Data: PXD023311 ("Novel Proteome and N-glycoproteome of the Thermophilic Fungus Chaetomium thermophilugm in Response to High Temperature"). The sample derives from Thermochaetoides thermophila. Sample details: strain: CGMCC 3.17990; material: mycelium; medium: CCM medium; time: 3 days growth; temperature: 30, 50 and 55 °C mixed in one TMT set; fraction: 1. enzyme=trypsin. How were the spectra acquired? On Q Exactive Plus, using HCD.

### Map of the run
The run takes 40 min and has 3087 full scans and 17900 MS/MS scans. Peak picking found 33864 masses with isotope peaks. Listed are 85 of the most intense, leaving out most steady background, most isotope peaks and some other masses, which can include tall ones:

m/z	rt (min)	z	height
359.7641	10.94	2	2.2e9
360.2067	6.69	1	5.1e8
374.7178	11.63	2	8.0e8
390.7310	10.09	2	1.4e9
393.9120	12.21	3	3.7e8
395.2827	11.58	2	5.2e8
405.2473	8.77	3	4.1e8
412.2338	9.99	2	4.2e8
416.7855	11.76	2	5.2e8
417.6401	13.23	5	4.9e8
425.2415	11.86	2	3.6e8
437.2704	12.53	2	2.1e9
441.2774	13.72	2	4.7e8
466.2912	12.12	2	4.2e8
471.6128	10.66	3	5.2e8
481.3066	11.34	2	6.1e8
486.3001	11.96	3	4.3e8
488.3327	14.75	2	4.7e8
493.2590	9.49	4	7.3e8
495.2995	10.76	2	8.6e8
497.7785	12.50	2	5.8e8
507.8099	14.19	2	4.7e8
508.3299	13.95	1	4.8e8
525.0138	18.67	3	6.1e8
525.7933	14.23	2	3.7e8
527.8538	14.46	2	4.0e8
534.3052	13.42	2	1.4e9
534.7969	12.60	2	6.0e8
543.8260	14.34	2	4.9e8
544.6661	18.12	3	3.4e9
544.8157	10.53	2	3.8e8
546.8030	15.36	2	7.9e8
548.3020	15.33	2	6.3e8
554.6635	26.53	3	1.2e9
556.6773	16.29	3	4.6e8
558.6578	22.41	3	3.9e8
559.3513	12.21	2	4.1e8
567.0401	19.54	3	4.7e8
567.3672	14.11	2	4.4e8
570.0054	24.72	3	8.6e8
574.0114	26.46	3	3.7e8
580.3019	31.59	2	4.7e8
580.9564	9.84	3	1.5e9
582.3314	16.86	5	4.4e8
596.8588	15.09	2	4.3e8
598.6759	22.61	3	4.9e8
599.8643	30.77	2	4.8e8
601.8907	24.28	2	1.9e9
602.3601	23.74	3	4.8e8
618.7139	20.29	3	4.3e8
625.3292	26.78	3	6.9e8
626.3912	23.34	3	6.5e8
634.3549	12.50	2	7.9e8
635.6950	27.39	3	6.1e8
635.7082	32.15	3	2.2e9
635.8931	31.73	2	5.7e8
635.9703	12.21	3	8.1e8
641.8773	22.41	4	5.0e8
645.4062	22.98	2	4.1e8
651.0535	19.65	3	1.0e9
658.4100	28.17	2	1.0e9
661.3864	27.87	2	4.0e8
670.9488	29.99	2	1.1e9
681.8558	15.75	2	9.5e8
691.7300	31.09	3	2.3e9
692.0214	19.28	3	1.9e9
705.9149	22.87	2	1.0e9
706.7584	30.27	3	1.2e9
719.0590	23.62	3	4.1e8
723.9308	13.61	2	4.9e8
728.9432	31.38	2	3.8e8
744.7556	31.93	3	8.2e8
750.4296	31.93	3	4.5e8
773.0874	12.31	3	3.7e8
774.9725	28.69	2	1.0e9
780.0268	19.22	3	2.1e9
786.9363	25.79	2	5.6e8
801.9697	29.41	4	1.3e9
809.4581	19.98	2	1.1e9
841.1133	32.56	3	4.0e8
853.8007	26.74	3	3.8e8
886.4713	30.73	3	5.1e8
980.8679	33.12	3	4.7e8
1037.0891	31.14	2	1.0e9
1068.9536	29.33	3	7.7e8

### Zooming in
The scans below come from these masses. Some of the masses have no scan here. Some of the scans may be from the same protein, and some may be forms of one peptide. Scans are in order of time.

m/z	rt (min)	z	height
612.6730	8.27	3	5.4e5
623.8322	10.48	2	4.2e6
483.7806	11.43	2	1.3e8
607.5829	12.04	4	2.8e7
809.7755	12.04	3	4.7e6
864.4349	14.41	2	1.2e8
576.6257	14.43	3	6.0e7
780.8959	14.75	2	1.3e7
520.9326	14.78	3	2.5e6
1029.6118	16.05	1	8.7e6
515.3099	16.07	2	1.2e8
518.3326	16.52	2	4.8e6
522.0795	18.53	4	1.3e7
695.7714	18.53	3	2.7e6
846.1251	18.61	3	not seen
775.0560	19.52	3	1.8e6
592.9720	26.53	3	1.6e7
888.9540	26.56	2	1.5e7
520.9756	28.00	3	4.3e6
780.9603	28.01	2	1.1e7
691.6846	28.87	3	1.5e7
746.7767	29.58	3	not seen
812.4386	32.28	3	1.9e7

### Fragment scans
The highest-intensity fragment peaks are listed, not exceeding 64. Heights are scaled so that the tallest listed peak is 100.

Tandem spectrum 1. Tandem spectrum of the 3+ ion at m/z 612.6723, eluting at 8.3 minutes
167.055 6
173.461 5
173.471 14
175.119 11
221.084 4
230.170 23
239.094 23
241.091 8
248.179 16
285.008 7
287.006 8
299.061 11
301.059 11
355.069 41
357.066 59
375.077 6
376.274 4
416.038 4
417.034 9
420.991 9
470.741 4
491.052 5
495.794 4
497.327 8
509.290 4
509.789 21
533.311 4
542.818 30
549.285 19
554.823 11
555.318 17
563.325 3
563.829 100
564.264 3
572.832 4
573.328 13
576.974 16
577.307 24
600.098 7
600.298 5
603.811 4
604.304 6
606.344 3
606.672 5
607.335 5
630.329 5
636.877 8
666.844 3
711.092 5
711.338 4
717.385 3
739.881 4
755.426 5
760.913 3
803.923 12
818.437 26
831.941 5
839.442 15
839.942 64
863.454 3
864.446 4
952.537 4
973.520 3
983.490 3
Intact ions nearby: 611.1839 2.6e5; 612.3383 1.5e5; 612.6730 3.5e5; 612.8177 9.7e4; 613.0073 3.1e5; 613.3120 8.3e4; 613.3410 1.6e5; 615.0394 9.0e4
Explained peaks: 376.274 = y1 | 818.437 = y5 | 636.877 = y7++ | 564.264 = b3 | 509.789 = b5++ | 666.844 = b8++ | 606.672 = precursor-H2O+++ | 230.170 = intact tag
Candidate peptides:
1) [TMT6plex]-SSC[Carbamidomethyl]PK[TMT6plex]PGC[Carbamidomethyl]QK[TMT6plex] 0.30
Source protein: C2H2-type domain-containing protein (CTHT_0050780, G0SD46, Chaetomium thermophilum), if the peptide is right

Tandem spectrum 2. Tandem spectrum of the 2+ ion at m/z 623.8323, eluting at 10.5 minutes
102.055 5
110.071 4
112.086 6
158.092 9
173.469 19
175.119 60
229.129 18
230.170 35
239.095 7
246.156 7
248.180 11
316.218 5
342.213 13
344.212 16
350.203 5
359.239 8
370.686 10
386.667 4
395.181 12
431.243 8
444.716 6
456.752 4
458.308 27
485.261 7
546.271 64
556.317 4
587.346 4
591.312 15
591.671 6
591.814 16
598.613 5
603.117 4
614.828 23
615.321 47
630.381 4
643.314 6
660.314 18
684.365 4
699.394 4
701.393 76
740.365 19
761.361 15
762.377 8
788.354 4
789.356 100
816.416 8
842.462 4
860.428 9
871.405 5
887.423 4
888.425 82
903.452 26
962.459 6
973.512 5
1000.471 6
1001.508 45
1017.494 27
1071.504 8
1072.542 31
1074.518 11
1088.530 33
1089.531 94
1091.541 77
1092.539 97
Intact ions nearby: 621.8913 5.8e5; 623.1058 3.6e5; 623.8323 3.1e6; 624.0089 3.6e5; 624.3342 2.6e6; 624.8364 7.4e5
Explained peaks: 175.119 = y1 | 246.156 = y2 | 359.239 = y3 | 458.308 = y4 | 587.346 = y5 | 701.393 = y6 | 816.416 = y7 | 903.452 = y8 | 344.212 = b1 | 431.243 = b2 | 546.271 = b3 | 660.314 = b4 | 789.356 = b5 | 888.425 = b6 | 1001.508 = b7 | 1072.542 = b8 | 158.092 = y1-NH3 | 229.129 = y2-NH3 | 342.213 = y3-NH3 | 684.365 = y6-NH3 | 871.405 = b6-NH3 | 316.218 = a1 | 761.361 = a5 | 860.428 = a6 | 973.512 = a7 | 614.828 = precursor-H2O++ | 615.321 = precursor-NH3++ | 102.055 = imm. E | 112.086 = imm. R-NH3 | 230.170 = intact tag
Candidate peptides:
1) [TMT6plex]-NSDNEVLAR 0.99
Source protein: Conserved oligomeric Golgi complex subunit 8 (CTHT_0003010, G0RZH8, Chaetomium thermophilum)

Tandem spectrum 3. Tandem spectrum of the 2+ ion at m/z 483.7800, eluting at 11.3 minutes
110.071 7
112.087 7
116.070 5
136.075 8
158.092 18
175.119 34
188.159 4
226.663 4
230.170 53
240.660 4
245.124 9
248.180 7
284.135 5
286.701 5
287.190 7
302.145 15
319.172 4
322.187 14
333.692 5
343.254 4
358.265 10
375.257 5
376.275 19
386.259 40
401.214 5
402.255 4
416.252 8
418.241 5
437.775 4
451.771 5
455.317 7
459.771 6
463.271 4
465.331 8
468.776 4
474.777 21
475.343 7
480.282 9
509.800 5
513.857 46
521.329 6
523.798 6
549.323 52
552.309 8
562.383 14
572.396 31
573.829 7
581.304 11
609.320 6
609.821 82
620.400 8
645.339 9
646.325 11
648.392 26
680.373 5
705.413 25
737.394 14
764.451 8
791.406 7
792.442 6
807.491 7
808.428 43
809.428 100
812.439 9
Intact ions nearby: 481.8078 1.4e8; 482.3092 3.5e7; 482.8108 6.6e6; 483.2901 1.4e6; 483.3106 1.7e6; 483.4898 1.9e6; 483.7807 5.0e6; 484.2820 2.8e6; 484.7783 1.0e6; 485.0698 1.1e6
Explained peaks: 175.119 = y1 | 319.172 = y3 | 418.241 = y4 | 581.304 = y5 | 680.373 = y6 | 287.190 = b1 | 386.259 = b2 | 549.323 = b3 | 648.392 = b4 | 705.413 = b5 | 792.442 = b6 | 158.092 = y1-NH3 | 245.124 = y2-NH3 | 302.145 = y3-NH3 | 401.214 = y4-NH3 | 358.265 = a2 | 521.329 = a3 | 620.400 = a4 | 764.451 = a6 | 474.777 = precursor-H2O++ | 112.087 = imm. R-NH3 | 136.075 = imm. Y | 230.170 = intact tag
Candidate peptides:
1) [TMT6plex]-GVYVGSR 0.99
Source protein: Alcohol dehydrogenase-like protein (CTHT_0049370, G0SB93, Chaetomium thermophilum)

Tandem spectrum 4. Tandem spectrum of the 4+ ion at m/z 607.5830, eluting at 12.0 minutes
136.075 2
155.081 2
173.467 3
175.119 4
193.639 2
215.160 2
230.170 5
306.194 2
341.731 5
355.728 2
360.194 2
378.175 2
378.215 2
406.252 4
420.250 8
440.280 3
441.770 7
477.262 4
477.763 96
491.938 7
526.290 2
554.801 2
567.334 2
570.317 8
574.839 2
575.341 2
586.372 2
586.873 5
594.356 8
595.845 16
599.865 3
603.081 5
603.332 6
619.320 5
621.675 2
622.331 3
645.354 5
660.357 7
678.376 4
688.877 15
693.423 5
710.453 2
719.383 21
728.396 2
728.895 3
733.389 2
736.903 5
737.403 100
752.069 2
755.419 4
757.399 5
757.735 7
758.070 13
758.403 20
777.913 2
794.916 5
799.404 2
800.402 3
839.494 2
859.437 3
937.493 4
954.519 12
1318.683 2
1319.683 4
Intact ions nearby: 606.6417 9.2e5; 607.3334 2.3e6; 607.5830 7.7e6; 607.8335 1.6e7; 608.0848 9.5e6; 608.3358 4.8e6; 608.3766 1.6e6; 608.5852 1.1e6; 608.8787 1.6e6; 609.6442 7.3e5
Explained peaks: 175.119 = y1 | 622.331 = y6 | 719.383 = y7 | 360.194 = y7++ | 567.334 = y9++ | 595.845 = y10++ | 688.877 = y12++ | 737.403 = y13++ | 491.938 = y13+++ | 794.916 = y14++ | 859.437 = y15++ | 193.639 = b1++ | 306.194 = b4++ | 710.453 = b5 | 355.728 = b5++ | 839.494 = b6 | 420.250 = b6++ | 954.519 = b7 | 477.763 = b7++ | 526.290 = b8++ | 554.801 = b9++ | 619.320 = b10++ | 570.317 = b13+++ | 621.675 = b15+++ | 645.354 = b16+++ | 678.376 = b17+++ | 378.175 = y3-NH3 | 728.396 = y13-H2O++ | 728.895 = y13-NH3++ | 440.280 = b2-NH3 | 594.356 = b4-NH3 | 693.423 = b5-NH3 | 603.081 = precursor-H2O++++ | 603.332 = precursor-NH3++++ | 155.081 = internal PG | 755.419 = internal PGEGGK[TMT6plex] | 136.075 = imm. Y | 230.170 = intact tag
Candidate peptides:
1) [TMT6plex]-RAPGVEDPGEGGK[TMT6plex]PGAVYGR 0.99
Source protein: Uncharacterized protein (CTHT_0020030, G0S382, Chaetomium thermophilum)

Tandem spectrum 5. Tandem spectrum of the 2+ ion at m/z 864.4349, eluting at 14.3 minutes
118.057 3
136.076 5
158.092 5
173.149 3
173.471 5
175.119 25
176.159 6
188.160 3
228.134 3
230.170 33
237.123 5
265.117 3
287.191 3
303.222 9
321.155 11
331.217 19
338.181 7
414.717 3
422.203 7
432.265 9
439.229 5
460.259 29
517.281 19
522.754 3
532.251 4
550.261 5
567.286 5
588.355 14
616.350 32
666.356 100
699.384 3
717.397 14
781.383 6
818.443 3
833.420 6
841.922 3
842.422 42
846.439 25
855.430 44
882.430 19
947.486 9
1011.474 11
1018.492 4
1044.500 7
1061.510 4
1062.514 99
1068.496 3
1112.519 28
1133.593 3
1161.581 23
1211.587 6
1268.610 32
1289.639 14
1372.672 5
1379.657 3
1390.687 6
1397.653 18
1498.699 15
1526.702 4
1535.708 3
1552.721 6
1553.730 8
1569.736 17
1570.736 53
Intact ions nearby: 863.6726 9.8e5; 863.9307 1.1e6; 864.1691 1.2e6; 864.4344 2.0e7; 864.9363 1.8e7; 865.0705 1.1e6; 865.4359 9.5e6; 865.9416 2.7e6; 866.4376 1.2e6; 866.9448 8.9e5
Explained peaks: 175.119 = y1 | 338.181 = y2 | 439.229 = y3 | 567.286 = y4 | 666.356 = y5 | 781.383 = y6 | 882.430 = y7 | 1011.474 = y8 | 1112.519 = y9 | 1211.587 = y10 | 1268.610 = y11 | 1397.653 = y12 | 331.217 = b1 | 460.259 = b2 | 517.281 = b3 | 616.350 = b4 | 717.397 = b5 | 846.439 = b6 | 947.486 = b7 | 1062.514 = b8 | 1161.581 = b9 | 1289.639 = b10 | 1390.687 = b11 | 158.092 = y1-NH3 | 321.155 = y2-NH3 | 422.203 = y3-NH3 | 550.261 = y4-NH3 | 699.384 = b5-H2O | 1044.500 = b8-H2O | 1372.672 = b11-H2O | 303.222 = a1 | 432.265 = a2 | 588.355 = a4 | 818.443 = a6 | 1133.593 = a9 | 855.430 = precursor-H2O++ | 228.134 = internal VQ | 237.123 = internal TY-CO | 265.117 = internal TY | 136.076 = imm. Y | 230.170 = intact tag
Candidate peptides:
1) [TMT6plex]-TEGVTETDVQTYR 0.99
Source protein: Lactoylglutathione lyase (CTHT_0043200, G0SAR3, Chaetomium thermophilum)

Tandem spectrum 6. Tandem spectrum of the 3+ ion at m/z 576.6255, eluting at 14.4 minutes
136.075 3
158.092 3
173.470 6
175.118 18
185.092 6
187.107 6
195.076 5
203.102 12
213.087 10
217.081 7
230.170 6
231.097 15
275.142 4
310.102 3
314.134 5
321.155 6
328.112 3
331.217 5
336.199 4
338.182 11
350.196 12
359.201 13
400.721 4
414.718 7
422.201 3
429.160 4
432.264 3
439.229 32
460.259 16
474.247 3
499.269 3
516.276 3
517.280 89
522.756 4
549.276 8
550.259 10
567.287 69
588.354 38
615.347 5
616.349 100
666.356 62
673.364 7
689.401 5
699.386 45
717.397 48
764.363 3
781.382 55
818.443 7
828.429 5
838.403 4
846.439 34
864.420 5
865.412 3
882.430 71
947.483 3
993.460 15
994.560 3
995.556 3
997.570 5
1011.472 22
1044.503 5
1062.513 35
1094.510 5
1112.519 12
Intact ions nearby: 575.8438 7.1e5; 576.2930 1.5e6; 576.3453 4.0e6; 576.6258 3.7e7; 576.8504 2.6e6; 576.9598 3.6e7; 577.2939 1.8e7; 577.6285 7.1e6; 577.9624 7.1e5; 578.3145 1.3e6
The same neutral mass as scan 5, at another charge and at about the same time. Recurring here: that scan's y2, y3, y4, y5, y6, y7, y8 and y9.
Explained peaks: 175.118 = y1 | 338.182 = y2 | 439.229 = y3 | 567.287 = y4 | 666.356 = y5 | 781.382 = y6 | 882.430 = y7 | 1011.472 = y8 | 1112.519 = y9 | 331.217 = b1 | 460.259 = b2 | 517.280 = b3 | 616.349 = b4 | 717.397 = b5 | 846.439 = b6 | 947.483 = b7 | 1062.513 = b8 | 158.092 = y1-NH3 | 321.155 = y2-NH3 | 422.201 = y3-NH3 | 549.276 = y4-H2O | 550.259 = y4-NH3 | 275.142 = y4-H2O++ | 764.363 = y6-NH3 | 864.420 = y7-H2O | 993.460 = y8-H2O | 1094.510 = y9-H2O | 499.269 = b3-H2O | 699.386 = b5-H2O | 828.429 = b6-H2O | 1044.503 = b8-H2O | 432.264 = a2 | 588.354 = a4 | 689.401 = a5 | 818.443 = a6 | 203.102 = internal TE-CO | 213.087 = internal TE-H2O | 217.081 = internal TD | 231.097 = internal TE | 136.075 = imm. Y | 230.170 = intact tag
Candidate peptides:
1) [TMT6plex]-TEGVTETDVQTYR 0.99
Source protein: Lactoylglutathione lyase (CTHT_0043200, G0SAR3, Chaetomium thermophilum)

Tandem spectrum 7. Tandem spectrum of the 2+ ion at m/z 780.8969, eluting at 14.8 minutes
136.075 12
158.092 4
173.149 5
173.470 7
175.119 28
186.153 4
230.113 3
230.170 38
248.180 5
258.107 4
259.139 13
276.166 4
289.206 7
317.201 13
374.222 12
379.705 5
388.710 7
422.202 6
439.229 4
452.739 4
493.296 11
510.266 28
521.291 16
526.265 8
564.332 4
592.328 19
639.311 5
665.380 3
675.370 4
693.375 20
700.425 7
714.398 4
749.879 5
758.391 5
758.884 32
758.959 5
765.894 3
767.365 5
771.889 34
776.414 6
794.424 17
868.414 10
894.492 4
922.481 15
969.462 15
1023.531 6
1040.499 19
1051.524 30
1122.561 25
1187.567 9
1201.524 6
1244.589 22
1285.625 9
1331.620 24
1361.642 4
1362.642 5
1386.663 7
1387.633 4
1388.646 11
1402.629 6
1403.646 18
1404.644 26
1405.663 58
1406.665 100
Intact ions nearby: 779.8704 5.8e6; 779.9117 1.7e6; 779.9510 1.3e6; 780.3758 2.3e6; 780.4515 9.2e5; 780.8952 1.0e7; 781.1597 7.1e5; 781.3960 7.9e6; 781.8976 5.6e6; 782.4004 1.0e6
Explained peaks: 175.119 = y1 | 276.166 = y2 | 439.229 = y3 | 510.266 = y4 | 639.311 = y5 | 767.365 = y6 | 868.414 = y7 | 969.462 = y8 | 1040.499 = y9 | 1187.567 = y10 | 1244.589 = y11 | 317.201 = b1 | 374.222 = b2 | 521.291 = b3 | 592.328 = b4 | 693.375 = b5 | 794.424 = b6 | 922.481 = b7 | 1051.524 = b8 | 1122.561 = b9 | 1285.625 = b10 | 1386.663 = b11 | 158.092 = y1-NH3 | 259.139 = y2-NH3 | 422.202 = y3-NH3 | 675.370 = b5-H2O | 776.414 = b6-H2O | 289.206 = a1 | 493.296 = a3 | 564.332 = a4 | 665.380 = a5 | 894.492 = a7 | 1023.531 = a8 | 771.889 = precursor-H2O++ | 230.113 = internal TQ | 258.107 = internal QE | 136.075 = imm. Y | 230.170 = intact tag
Candidate peptides:
1) [TMT6plex]-SGFATTQEAYTR 0.99
Source protein: GST C-terminal domain-containing protein (CTHT_0030670, G0S446, Chaetomium thermophilum)

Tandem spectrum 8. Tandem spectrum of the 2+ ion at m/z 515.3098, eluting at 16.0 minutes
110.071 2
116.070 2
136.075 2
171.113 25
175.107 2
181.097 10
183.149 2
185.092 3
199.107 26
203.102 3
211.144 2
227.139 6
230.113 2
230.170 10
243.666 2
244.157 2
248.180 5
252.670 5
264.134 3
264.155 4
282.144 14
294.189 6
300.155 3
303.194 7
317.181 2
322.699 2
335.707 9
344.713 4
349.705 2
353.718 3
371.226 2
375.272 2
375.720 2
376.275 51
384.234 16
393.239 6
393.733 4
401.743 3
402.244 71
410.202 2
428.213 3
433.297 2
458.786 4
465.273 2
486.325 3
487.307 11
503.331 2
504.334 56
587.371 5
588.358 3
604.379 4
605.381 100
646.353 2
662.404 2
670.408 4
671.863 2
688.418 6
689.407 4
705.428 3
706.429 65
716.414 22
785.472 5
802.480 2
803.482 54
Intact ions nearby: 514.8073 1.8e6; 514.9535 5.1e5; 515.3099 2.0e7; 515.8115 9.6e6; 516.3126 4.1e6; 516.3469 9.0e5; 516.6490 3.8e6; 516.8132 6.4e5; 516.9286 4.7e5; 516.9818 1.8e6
Explained peaks: 376.275 = y1 | 504.334 = y2 | 605.381 = y3 | 706.429 = y4 | 353.718 = y4++ | 803.482 = y5 | 402.244 = y5++ | 458.786 = y6++ | 227.139 = b2 | 486.325 = y2-H2O | 487.307 = y2-NH3 | 587.371 = y3-H2O | 588.358 = y3-NH3 | 688.418 = y4-H2O | 689.407 = y4-NH3 | 344.713 = y4-H2O++ | 785.472 = y5-H2O | 393.239 = y5-H2O++ | 393.733 = y5-NH3++ | 171.113 = internal PT-CO | 175.107 = internal TT-CO | 181.097 = internal PT-H2O | 183.149 = internal LP-CO | 185.092 = internal TT-H2O | 199.107 = internal PT | 203.102 = internal TT | 211.144 = internal LP | 230.113 = internal TQ | 282.144 = internal PTT-H2O | 300.155 = internal PTT | 428.213 = internal PTTQ | 230.170 = intact tag
Candidate peptides:
1) [Acetyl]-ALPTTQK[TMT6plex] 0.99
Source protein: Alcohol dehydrogenase-like protein (CTHT_0049370, G0SB93, Chaetomium thermophilum)

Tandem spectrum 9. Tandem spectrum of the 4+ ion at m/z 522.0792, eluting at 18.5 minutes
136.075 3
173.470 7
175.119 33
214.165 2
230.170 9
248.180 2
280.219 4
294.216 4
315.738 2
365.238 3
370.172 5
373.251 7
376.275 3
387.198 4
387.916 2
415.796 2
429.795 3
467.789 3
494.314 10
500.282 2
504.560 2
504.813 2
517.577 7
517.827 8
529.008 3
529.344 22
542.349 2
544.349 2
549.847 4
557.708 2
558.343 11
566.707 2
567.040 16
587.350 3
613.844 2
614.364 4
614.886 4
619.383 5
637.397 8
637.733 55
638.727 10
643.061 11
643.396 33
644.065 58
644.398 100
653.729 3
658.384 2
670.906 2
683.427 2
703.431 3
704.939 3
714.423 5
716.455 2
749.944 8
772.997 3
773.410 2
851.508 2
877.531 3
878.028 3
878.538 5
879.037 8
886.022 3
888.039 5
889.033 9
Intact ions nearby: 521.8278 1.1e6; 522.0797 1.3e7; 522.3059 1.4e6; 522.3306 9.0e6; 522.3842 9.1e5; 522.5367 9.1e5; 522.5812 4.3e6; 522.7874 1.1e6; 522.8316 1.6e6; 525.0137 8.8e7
Explained peaks: 175.119 = y1 | 387.198 = y3 | 500.282 = y4 | 549.847 = y7++ | 614.364 = y8++ | 670.906 = y9++ | 714.423 = y10++ | 749.944 = y11++ | 294.216 = b1++ | 373.251 = b3++ | 429.795 = b4++ | 494.314 = b5++ | 558.343 = b6++ | 614.886 = b7++ | 529.344 = b8+++ | 567.040 = b9+++ | 637.733 = b11+++ | 370.172 = y3-NH3 | 517.577 = precursor-H2O++++ | 517.827 = precursor-NH3++++ | 683.427 = internal K[TMT6plex]LPD | 230.170 = intact tag
Candidate peptides:
1) [TMT6plex]-K[TMT6plex]ASLEQIK[TMT6plex]LPDR 0.99
Source protein: Translation machinery-associated protein 20 (CTHT_0031220, G0S4J5, Chaetomium thermophilum)

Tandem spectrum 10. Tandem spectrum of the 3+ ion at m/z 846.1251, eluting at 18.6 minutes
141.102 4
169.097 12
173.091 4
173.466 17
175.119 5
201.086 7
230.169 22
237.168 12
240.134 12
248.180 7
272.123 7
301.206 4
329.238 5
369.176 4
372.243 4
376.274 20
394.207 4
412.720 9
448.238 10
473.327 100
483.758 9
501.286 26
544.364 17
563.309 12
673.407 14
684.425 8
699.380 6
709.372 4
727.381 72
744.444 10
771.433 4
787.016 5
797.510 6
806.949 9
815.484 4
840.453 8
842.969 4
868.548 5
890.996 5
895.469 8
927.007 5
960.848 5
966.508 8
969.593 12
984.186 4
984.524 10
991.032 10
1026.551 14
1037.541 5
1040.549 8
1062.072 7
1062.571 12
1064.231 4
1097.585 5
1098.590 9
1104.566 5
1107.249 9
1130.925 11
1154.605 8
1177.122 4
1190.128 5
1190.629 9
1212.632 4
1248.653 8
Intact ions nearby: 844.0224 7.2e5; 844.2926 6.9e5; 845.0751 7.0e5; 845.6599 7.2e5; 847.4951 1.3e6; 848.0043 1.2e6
Explained peaks: 175.119 = y1 | 563.309 = y10++ | 1040.549 = y19++ | 1104.566 = y20++ | 329.238 = b1 | 684.425 = b4 | 797.510 = b5 | 868.548 = b6 | 969.593 = b7 | 840.453 = precursor-NH3+++ | 230.169 = intact tag
Candidate peptides:
1) [TMT6plex]-VQQVLATPETDNEQAPAALRR 0.90
Source protein: Glutathione synthetase (CTHT_0023990, G0S540, Chaetomium thermophilum)

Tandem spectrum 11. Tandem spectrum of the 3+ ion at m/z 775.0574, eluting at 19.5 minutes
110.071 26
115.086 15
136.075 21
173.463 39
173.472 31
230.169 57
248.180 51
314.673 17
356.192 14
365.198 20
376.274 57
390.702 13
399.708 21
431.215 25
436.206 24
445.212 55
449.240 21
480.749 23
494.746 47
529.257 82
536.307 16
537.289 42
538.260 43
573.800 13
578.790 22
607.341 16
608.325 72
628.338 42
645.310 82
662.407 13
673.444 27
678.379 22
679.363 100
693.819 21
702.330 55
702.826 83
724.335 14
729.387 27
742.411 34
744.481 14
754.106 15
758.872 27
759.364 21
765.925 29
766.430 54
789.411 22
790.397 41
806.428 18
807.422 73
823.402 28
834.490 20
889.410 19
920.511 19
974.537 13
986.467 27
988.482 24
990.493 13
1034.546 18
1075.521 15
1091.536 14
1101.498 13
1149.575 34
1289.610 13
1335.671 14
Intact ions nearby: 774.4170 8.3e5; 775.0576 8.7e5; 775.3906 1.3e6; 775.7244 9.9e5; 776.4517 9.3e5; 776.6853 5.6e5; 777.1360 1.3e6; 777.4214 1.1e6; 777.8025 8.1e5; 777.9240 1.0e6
Explained peaks: 376.274 = y1 | 536.307 = y2 | 607.341 = y3 | 678.379 = y4 | 807.422 = y5 | 920.511 = y6 | 1034.546 = y7 | 1149.575 = y8 | 1335.671 = y10 | 628.338 = b4 | 314.673 = b4++ | 729.387 = b5 | 365.198 = b5++ | 889.410 = b6 | 445.212 = b6++ | 988.482 = b7 | 494.746 = b7++ | 1075.521 = b8 | 538.260 = b8++ | 1289.610 = b10 | 645.310 = b10++ | 702.330 = b11++ | 758.872 = b12++ | 790.397 = y5-NH3 | 356.192 = b5-H2O++ | 436.206 = b6-H2O++ | 529.257 = b8-H2O++ | 578.790 = b9-H2O++ | 693.819 = b11-NH3++ | 110.071 = imm. H | 230.169 = intact tag | 702.826 = b11++ isotope
Candidate peptides:
1) [TMT6plex]-GFGHTC[Carbamidomethyl]VSVDNIQ[Deamidated]AAC[Carbamidomethyl]K[TMT6plex] 0.70
Source protein: Lactoylglutathione lyase (CTHT_0043200, G0SAR3, Chaetomium thermophilum), if the peptide is right

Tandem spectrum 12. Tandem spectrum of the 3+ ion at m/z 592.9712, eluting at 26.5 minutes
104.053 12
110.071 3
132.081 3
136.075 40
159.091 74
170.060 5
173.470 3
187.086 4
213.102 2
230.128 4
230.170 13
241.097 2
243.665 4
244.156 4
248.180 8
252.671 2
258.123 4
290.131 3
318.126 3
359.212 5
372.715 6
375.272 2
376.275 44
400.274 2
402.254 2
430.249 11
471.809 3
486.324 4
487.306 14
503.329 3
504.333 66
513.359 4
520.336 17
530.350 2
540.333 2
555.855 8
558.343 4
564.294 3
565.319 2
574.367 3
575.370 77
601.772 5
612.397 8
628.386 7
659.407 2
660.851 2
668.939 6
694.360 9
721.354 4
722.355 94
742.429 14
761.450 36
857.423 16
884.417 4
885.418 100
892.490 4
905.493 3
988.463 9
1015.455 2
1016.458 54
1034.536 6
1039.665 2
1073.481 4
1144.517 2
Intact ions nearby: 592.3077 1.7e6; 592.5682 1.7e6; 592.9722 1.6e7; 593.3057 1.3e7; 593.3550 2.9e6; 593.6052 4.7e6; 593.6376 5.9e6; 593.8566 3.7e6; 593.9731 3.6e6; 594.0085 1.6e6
Explained peaks: 376.275 = y1 | 504.333 = y2 | 252.671 = y2++ | 575.370 = y3 | 761.450 = y4 | 892.490 = y5 | 359.212 = b1 | 430.249 = b2 | 722.355 = b4 | 885.418 = b5 | 1016.458 = b6 | 486.324 = y2-H2O | 487.306 = y2-NH3 | 244.156 = y2-NH3++ | 558.343 = y3-NH3 | 372.715 = y4-NH3++ | 402.254 = a2 | 565.319 = a3 | 694.360 = a4 | 857.423 = a5 | 988.463 = a6 | 230.128 = internal WA-CO | 258.123 = internal WA | 290.131 = internal MW-CO | 318.126 = internal MW | 104.053 = imm. M | 136.075 = imm. Y | 159.091 = imm. W | 230.170 = intact tag
Candidate peptides:
1) [TMT6plex]-EAYEYMWAQK[TMT6plex] 0.99
Source protein: Alcohol dehydrogenase-like protein (CTHT_0049370, G0SB93, Chaetomium thermophilum)

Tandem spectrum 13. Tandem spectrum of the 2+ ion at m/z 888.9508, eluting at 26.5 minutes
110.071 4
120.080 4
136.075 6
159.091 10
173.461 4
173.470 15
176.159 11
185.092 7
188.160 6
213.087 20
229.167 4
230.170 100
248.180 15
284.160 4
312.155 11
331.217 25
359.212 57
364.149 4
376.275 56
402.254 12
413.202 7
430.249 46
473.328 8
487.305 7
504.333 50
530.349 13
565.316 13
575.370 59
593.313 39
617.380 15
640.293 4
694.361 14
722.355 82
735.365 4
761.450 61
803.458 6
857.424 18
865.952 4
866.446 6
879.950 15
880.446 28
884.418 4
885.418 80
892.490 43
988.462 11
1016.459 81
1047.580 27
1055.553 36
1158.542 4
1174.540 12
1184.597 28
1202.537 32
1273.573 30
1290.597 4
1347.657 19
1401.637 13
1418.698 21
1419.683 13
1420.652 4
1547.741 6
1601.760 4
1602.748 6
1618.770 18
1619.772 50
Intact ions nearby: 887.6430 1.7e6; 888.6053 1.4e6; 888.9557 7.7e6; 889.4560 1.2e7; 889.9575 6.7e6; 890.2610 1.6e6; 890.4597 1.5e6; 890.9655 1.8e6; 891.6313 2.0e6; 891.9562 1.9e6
The same neutral mass as scan 12, in a different charge state and at about the same time. The peaks in common include scan 12's b4, b5, b6, y1, y2, y3, y4 and y5.
Explained peaks: 376.275 = y1 | 504.333 = y2 | 575.370 = y3 | 761.450 = y4 | 892.490 = y5 | 1055.553 = y6 | 1184.597 = y7 | 1347.657 = y8 | 1418.698 = y9 | 359.212 = b1 | 430.249 = b2 | 593.313 = b3 | 722.355 = b4 | 885.418 = b5 | 1016.459 = b6 | 1202.537 = b7 | 1273.573 = b8 | 1401.637 = b9 | 487.305 = y2-NH3 | 331.217 = a1 | 402.254 = a2 | 565.316 = a3 | 694.361 = a4 | 857.424 = a5 | 988.462 = a6 | 1174.540 = a7 | 879.950 = precursor-H2O++ | 880.446 = precursor-NH3++ | 364.149 = internal AYE | 136.075 = imm. Y | 159.091 = imm. W | 230.170 = intact tag
Candidate peptides:
1) [TMT6plex]-EAYEYMWAQK[TMT6plex] 0.99
Source protein: Alcohol dehydrogenase-like protein (CTHT_0049370, G0SB93, Chaetomium thermophilum)

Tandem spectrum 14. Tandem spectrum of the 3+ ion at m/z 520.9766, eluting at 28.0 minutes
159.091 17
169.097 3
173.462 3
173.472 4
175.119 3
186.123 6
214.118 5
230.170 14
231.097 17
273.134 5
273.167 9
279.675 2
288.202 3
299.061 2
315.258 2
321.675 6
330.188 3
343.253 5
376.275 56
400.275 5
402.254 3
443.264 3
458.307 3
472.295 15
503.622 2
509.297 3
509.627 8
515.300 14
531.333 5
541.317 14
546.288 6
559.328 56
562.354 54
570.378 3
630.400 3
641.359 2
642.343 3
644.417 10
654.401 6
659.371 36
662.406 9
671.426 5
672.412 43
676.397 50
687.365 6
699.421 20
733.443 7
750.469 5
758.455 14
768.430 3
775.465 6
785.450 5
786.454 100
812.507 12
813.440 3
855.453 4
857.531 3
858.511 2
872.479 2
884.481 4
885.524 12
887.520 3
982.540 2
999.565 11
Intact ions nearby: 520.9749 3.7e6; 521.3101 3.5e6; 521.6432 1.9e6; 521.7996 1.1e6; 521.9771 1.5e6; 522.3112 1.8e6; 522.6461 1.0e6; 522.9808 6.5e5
Explained peaks: 376.275 = y1 | 562.354 = y2 | 676.397 = y3 | 775.465 = y4 | 343.253 = b1 | 472.295 = b2 | 559.328 = b3 | 672.412 = b4 | 786.454 = b5 | 885.524 = b6 | 999.565 = b7 | 273.167 = y2-NH3++ | 659.371 = y3-NH3 | 330.188 = y3-NH3++ | 872.479 = y5-NH3 | 541.317 = b3-H2O | 654.401 = b4-H2O | 982.540 = b7-NH3 | 315.258 = a1 | 531.333 = a3 | 644.417 = a4 | 758.455 = a5 | 857.531 = a6 | 515.300 = precursor-NH3+++ | 186.123 = internal NV-CO | 214.118 = internal NV | 159.091 = imm. W | 230.170 = intact tag
Candidate peptides:
1) [TMT6plex]-LESLNVNWK[TMT6plex] 0.99
Source protein: Lactoylglutathione lyase (CTHT_0043200, G0SAR3, Chaetomium thermophilum)

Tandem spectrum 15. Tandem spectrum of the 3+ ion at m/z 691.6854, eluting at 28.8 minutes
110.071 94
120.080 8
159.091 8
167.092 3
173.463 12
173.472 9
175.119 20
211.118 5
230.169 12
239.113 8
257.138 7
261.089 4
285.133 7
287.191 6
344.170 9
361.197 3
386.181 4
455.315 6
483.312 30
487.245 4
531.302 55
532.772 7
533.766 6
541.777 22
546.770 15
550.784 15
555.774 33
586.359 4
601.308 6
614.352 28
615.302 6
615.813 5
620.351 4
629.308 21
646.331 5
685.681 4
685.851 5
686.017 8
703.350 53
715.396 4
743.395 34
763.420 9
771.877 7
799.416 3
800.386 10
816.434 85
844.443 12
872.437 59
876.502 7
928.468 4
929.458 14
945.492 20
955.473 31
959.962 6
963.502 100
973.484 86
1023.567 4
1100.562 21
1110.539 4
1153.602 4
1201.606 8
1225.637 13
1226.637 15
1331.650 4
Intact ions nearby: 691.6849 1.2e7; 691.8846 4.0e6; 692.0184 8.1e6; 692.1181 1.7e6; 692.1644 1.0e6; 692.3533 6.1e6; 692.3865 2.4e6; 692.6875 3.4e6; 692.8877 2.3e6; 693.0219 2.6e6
Explained peaks: 175.119 = y1 | 361.197 = y2 | 531.302 = y4 | 646.331 = y5 | 703.350 = y6 | 816.434 = y7 | 963.502 = y8 | 1100.562 = y9 | 550.784 = y9++ | 1201.606 = y10 | 601.308 = y10++ | 287.191 = b1 | 483.312 = b3 | 614.352 = b4 | 743.395 = b5 | 872.437 = b6 | 973.484 = b7 | 1110.539 = b8 | 555.774 = b8++ | 629.308 = b9++ | 685.851 = b10++ | 771.877 = b12++ | 800.386 = b13++ | 344.170 = y2-NH3 | 945.492 = y8-H2O | 541.777 = y9-H2O++ | 955.473 = b7-H2O | 546.770 = b8-H2O++ | 455.315 = a3 | 586.359 = a4 | 715.396 = a5 | 844.443 = a6 | 685.681 = precursor-H2O+++ | 211.118 = internal TH-CO | 239.113 = internal TH | 257.138 = internal HF-CO | 261.089 = internal ME | 285.133 = internal HF | 386.181 = internal THF | 110.071 = imm. H | 120.080 = imm. F | 159.091 = imm. W | 230.169 = intact tag | 686.017 = precursor-H2O+++ isotope
Candidate peptides:
1) [TMT6plex]-GPVMEETHFLGDGLWR 0.99
Source protein: Translation machinery-associated protein 20 (CTHT_0031220, G0S4J5, Chaetomium thermophilum)
Looks chimeric with: [TMT6plex]-GYALELFQGR (2+), giving 620.351 = y5 | 763.420 = b5 | 876.502 = b6 | 1023.567 = b7

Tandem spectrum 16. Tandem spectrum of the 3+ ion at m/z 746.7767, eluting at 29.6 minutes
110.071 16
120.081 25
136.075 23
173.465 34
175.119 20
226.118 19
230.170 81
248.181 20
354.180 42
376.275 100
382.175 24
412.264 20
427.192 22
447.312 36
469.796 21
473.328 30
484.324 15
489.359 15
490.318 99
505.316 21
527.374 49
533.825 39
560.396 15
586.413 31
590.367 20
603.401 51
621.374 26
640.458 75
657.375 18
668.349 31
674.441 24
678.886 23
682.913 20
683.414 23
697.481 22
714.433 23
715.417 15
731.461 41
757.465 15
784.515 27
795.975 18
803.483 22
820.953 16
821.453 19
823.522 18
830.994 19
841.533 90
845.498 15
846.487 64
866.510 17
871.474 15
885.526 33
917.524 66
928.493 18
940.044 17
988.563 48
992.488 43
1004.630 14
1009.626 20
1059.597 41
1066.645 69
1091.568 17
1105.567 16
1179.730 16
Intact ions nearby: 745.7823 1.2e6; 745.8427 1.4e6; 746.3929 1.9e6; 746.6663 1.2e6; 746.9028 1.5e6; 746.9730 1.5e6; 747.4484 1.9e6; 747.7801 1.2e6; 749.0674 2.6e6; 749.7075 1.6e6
Explained peaks: 376.275 = y1 | 490.318 = y2 | 603.401 = y3 | 731.461 = y4 | 846.487 = y5 | 917.524 = y6 | 988.563 = y7 | 1059.597 = y8 | 527.374 = b3 | 640.458 = b4 | 697.481 = b5 | 784.515 = b6 | 841.533 = b7 | 1009.626 = b9 | 1066.645 = b10 | 1179.730 = b11 | 714.433 = y4-NH3 | 823.522 = b7-H2O | 226.118 = internal GPA | 230.170 = intact tag
Candidate peptides:
1) [TMT6plex]-IAIIGSGPAGLAAADQLNK[TMT6plex] 0.99
Source protein: Glutamate synthase [NADH] (CTHT_0008270, G0S005, Chaetomium thermophilum)

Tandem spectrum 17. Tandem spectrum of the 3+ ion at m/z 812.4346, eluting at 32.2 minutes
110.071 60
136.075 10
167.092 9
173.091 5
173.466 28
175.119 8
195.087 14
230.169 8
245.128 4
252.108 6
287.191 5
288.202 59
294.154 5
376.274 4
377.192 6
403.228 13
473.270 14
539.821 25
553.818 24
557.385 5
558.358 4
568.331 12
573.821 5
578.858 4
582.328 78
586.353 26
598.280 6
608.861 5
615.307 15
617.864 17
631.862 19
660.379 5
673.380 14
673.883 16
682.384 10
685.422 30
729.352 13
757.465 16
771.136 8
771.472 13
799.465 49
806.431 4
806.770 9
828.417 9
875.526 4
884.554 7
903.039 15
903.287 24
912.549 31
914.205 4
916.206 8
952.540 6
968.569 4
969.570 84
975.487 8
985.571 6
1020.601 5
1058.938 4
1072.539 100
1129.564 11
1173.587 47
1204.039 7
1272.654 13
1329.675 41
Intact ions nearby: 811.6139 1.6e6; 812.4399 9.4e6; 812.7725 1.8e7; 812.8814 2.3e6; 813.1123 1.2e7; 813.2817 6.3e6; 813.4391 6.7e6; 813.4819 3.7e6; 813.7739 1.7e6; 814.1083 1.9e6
Explained peaks: 175.119 = y1 | 288.202 = y2 | 403.228 = y3 | 615.307 = y5 | 729.352 = y6 | 828.417 = y7 | 975.487 = y8 | 1072.539 = y9 | 1173.587 = y10 | 1272.654 = y11 | 1329.675 = y12 | 287.191 = b1 | 473.270 = b2 | 586.353 = b3 | 685.422 = b4 | 799.465 = b5 | 912.549 = b6 | 969.570 = b7 | 553.818 = b8++ | 582.328 = b9++ | 631.862 = b10++ | 682.384 = b11++ | 598.280 = y5-NH3 | 952.540 = b7-NH3 | 673.380 = b11-H2O++ | 558.358 = a3 | 771.472 = a5 | 884.554 = a6 | 806.431 = precursor-H2O+++ | 167.092 = internal GH-CO | 195.087 = internal GH | 245.128 = internal PF | 252.108 = internal GHG | 294.154 = internal HGV | 110.071 = imm. H | 230.169 = intact tag | 673.883 = b11-H2O++ isotope | 806.770 = precursor-H2O+++ isotope
Candidate peptides:
1) [TMT6plex]-GWIVNLGHGVTPFVNPDDLR 0.99
Source protein: Uroporphyrinogen decarboxylase (CTHT_0053660, G0SBI1, Chaetomium thermophilum)

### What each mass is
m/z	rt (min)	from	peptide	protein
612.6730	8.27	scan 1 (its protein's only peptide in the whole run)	[TMT6plex]-SSC[Carbamidomethyl]PK[TMT6plex]PGC[Carbamidomethyl]QK[TMT6plex] (only a guess)	C2H2-type domain-containing protein (G0SD46), if the peptide is right (rests on one peptide)
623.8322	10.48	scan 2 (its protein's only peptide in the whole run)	[TMT6plex]-NSDNEVLAR	Conserved oligomeric Golgi complex subunit 8 (G0RZH8) (rests on one peptide)
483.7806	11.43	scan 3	[TMT6plex]-GVYVGSR	Alcohol dehydrogenase-like protein (G0SB93)
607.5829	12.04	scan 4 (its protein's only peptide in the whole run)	[TMT6plex]-RAPGVEDPGEGGK[TMT6plex]PGAVYGR	Uncharacterized protein (G0S382) (rests on one peptide)
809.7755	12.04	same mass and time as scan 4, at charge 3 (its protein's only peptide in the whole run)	[TMT6plex]-RAPGVEDPGEGGK[TMT6plex]PGAVYGR	Uncharacterized protein (G0S382) (rests on one peptide)
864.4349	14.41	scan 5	[TMT6plex]-TEGVTETDVQTYR	Lactoylglutathione lyase (G0SAR3)
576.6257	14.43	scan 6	[TMT6plex]-TEGVTETDVQTYR	Lactoylglutathione lyase (G0SAR3)
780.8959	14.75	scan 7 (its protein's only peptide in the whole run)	[TMT6plex]-SGFATTQEAYTR	GST C-terminal domain-containing protein (G0S446) (rests on one peptide)
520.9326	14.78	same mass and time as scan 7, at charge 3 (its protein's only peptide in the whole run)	[TMT6plex]-SGFATTQEAYTR	GST C-terminal domain-containing protein (G0S446) (rests on one peptide)
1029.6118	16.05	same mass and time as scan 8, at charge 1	[Acetyl]-ALPTTQK[TMT6plex]	Alcohol dehydrogenase-like protein (G0SB93)
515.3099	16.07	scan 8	[Acetyl]-ALPTTQK[TMT6plex]	Alcohol dehydrogenase-like protein (G0SB93)
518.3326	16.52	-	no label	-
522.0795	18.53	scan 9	[TMT6plex]-K[TMT6plex]ASLEQIK[TMT6plex]LPDR	Translation machinery-associated protein 20 (G0S4J5)
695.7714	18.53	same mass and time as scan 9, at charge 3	[TMT6plex]-K[TMT6plex]ASLEQIK[TMT6plex]LPDR	Translation machinery-associated protein 20 (G0S4J5)
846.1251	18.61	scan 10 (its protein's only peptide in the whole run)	[TMT6plex]-VQQVLATPETDNEQAPAALRR	Glutathione synthetase (G0S540) (rests on one peptide)
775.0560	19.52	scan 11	[TMT6plex]-GFGHTC[Carbamidomethyl]VSVDNIQ[Deamidated]AAC[Carbamidomethyl]K[TMT6plex] (uncertain)	Lactoylglutathione lyase (G0SAR3), if the peptide is right
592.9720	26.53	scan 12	[TMT6plex]-EAYEYMWAQK[TMT6plex]	Alcohol dehydrogenase-like protein (G0SB93)
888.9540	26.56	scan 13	[TMT6plex]-EAYEYMWAQK[TMT6plex]	Alcohol dehydrogenase-like protein (G0SB93)
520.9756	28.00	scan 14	[TMT6plex]-LESLNVNWK[TMT6plex]	Lactoylglutathione lyase (G0SAR3)
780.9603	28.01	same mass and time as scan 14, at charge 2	[TMT6plex]-LESLNVNWK[TMT6plex]	Lactoylglutathione lyase (G0SAR3)
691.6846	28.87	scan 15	[TMT6plex]-GPVMEETHFLGDGLWR	Translation machinery-associated protein 20 (G0S4J5)
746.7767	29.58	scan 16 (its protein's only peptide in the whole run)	[TMT6plex]-IAIIGSGPAGLAAADQLNK[TMT6plex]	Glutamate synthase [NADH] (G0S005) (rests on one peptide)
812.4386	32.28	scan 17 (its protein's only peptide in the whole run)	[TMT6plex]-GWIVNLGHGVTPFVNPDDLR	Uroporphyrinogen decarboxylase (G0SBI1) (rests on one peptide)

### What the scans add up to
- Scans 3, 8, 12 and 13: 3 peptides of Alcohol dehydrogenase-like protein (CTHT_0049370, G0SB93, Chaetomium thermophilum). These scans cover residues 2-8, 290-296 and 327-336 of its 346 residues.
- Scans 5, 6 and 14: 2 peptides of Lactoylglutathione lyase (CTHT_0043200, G0SAR3, Chaetomium thermophilum). These scans cover residues 158-170 and 277-285 of its 325 residues. Scan 11 may belong here too.
- Scans 9 and 15: 2 peptides of Translation machinery-associated protein 20 (CTHT_0031220, G0S4J5, Chaetomium thermophilum). These scans cover residues 44-55 and 208-223 of its 227 residues.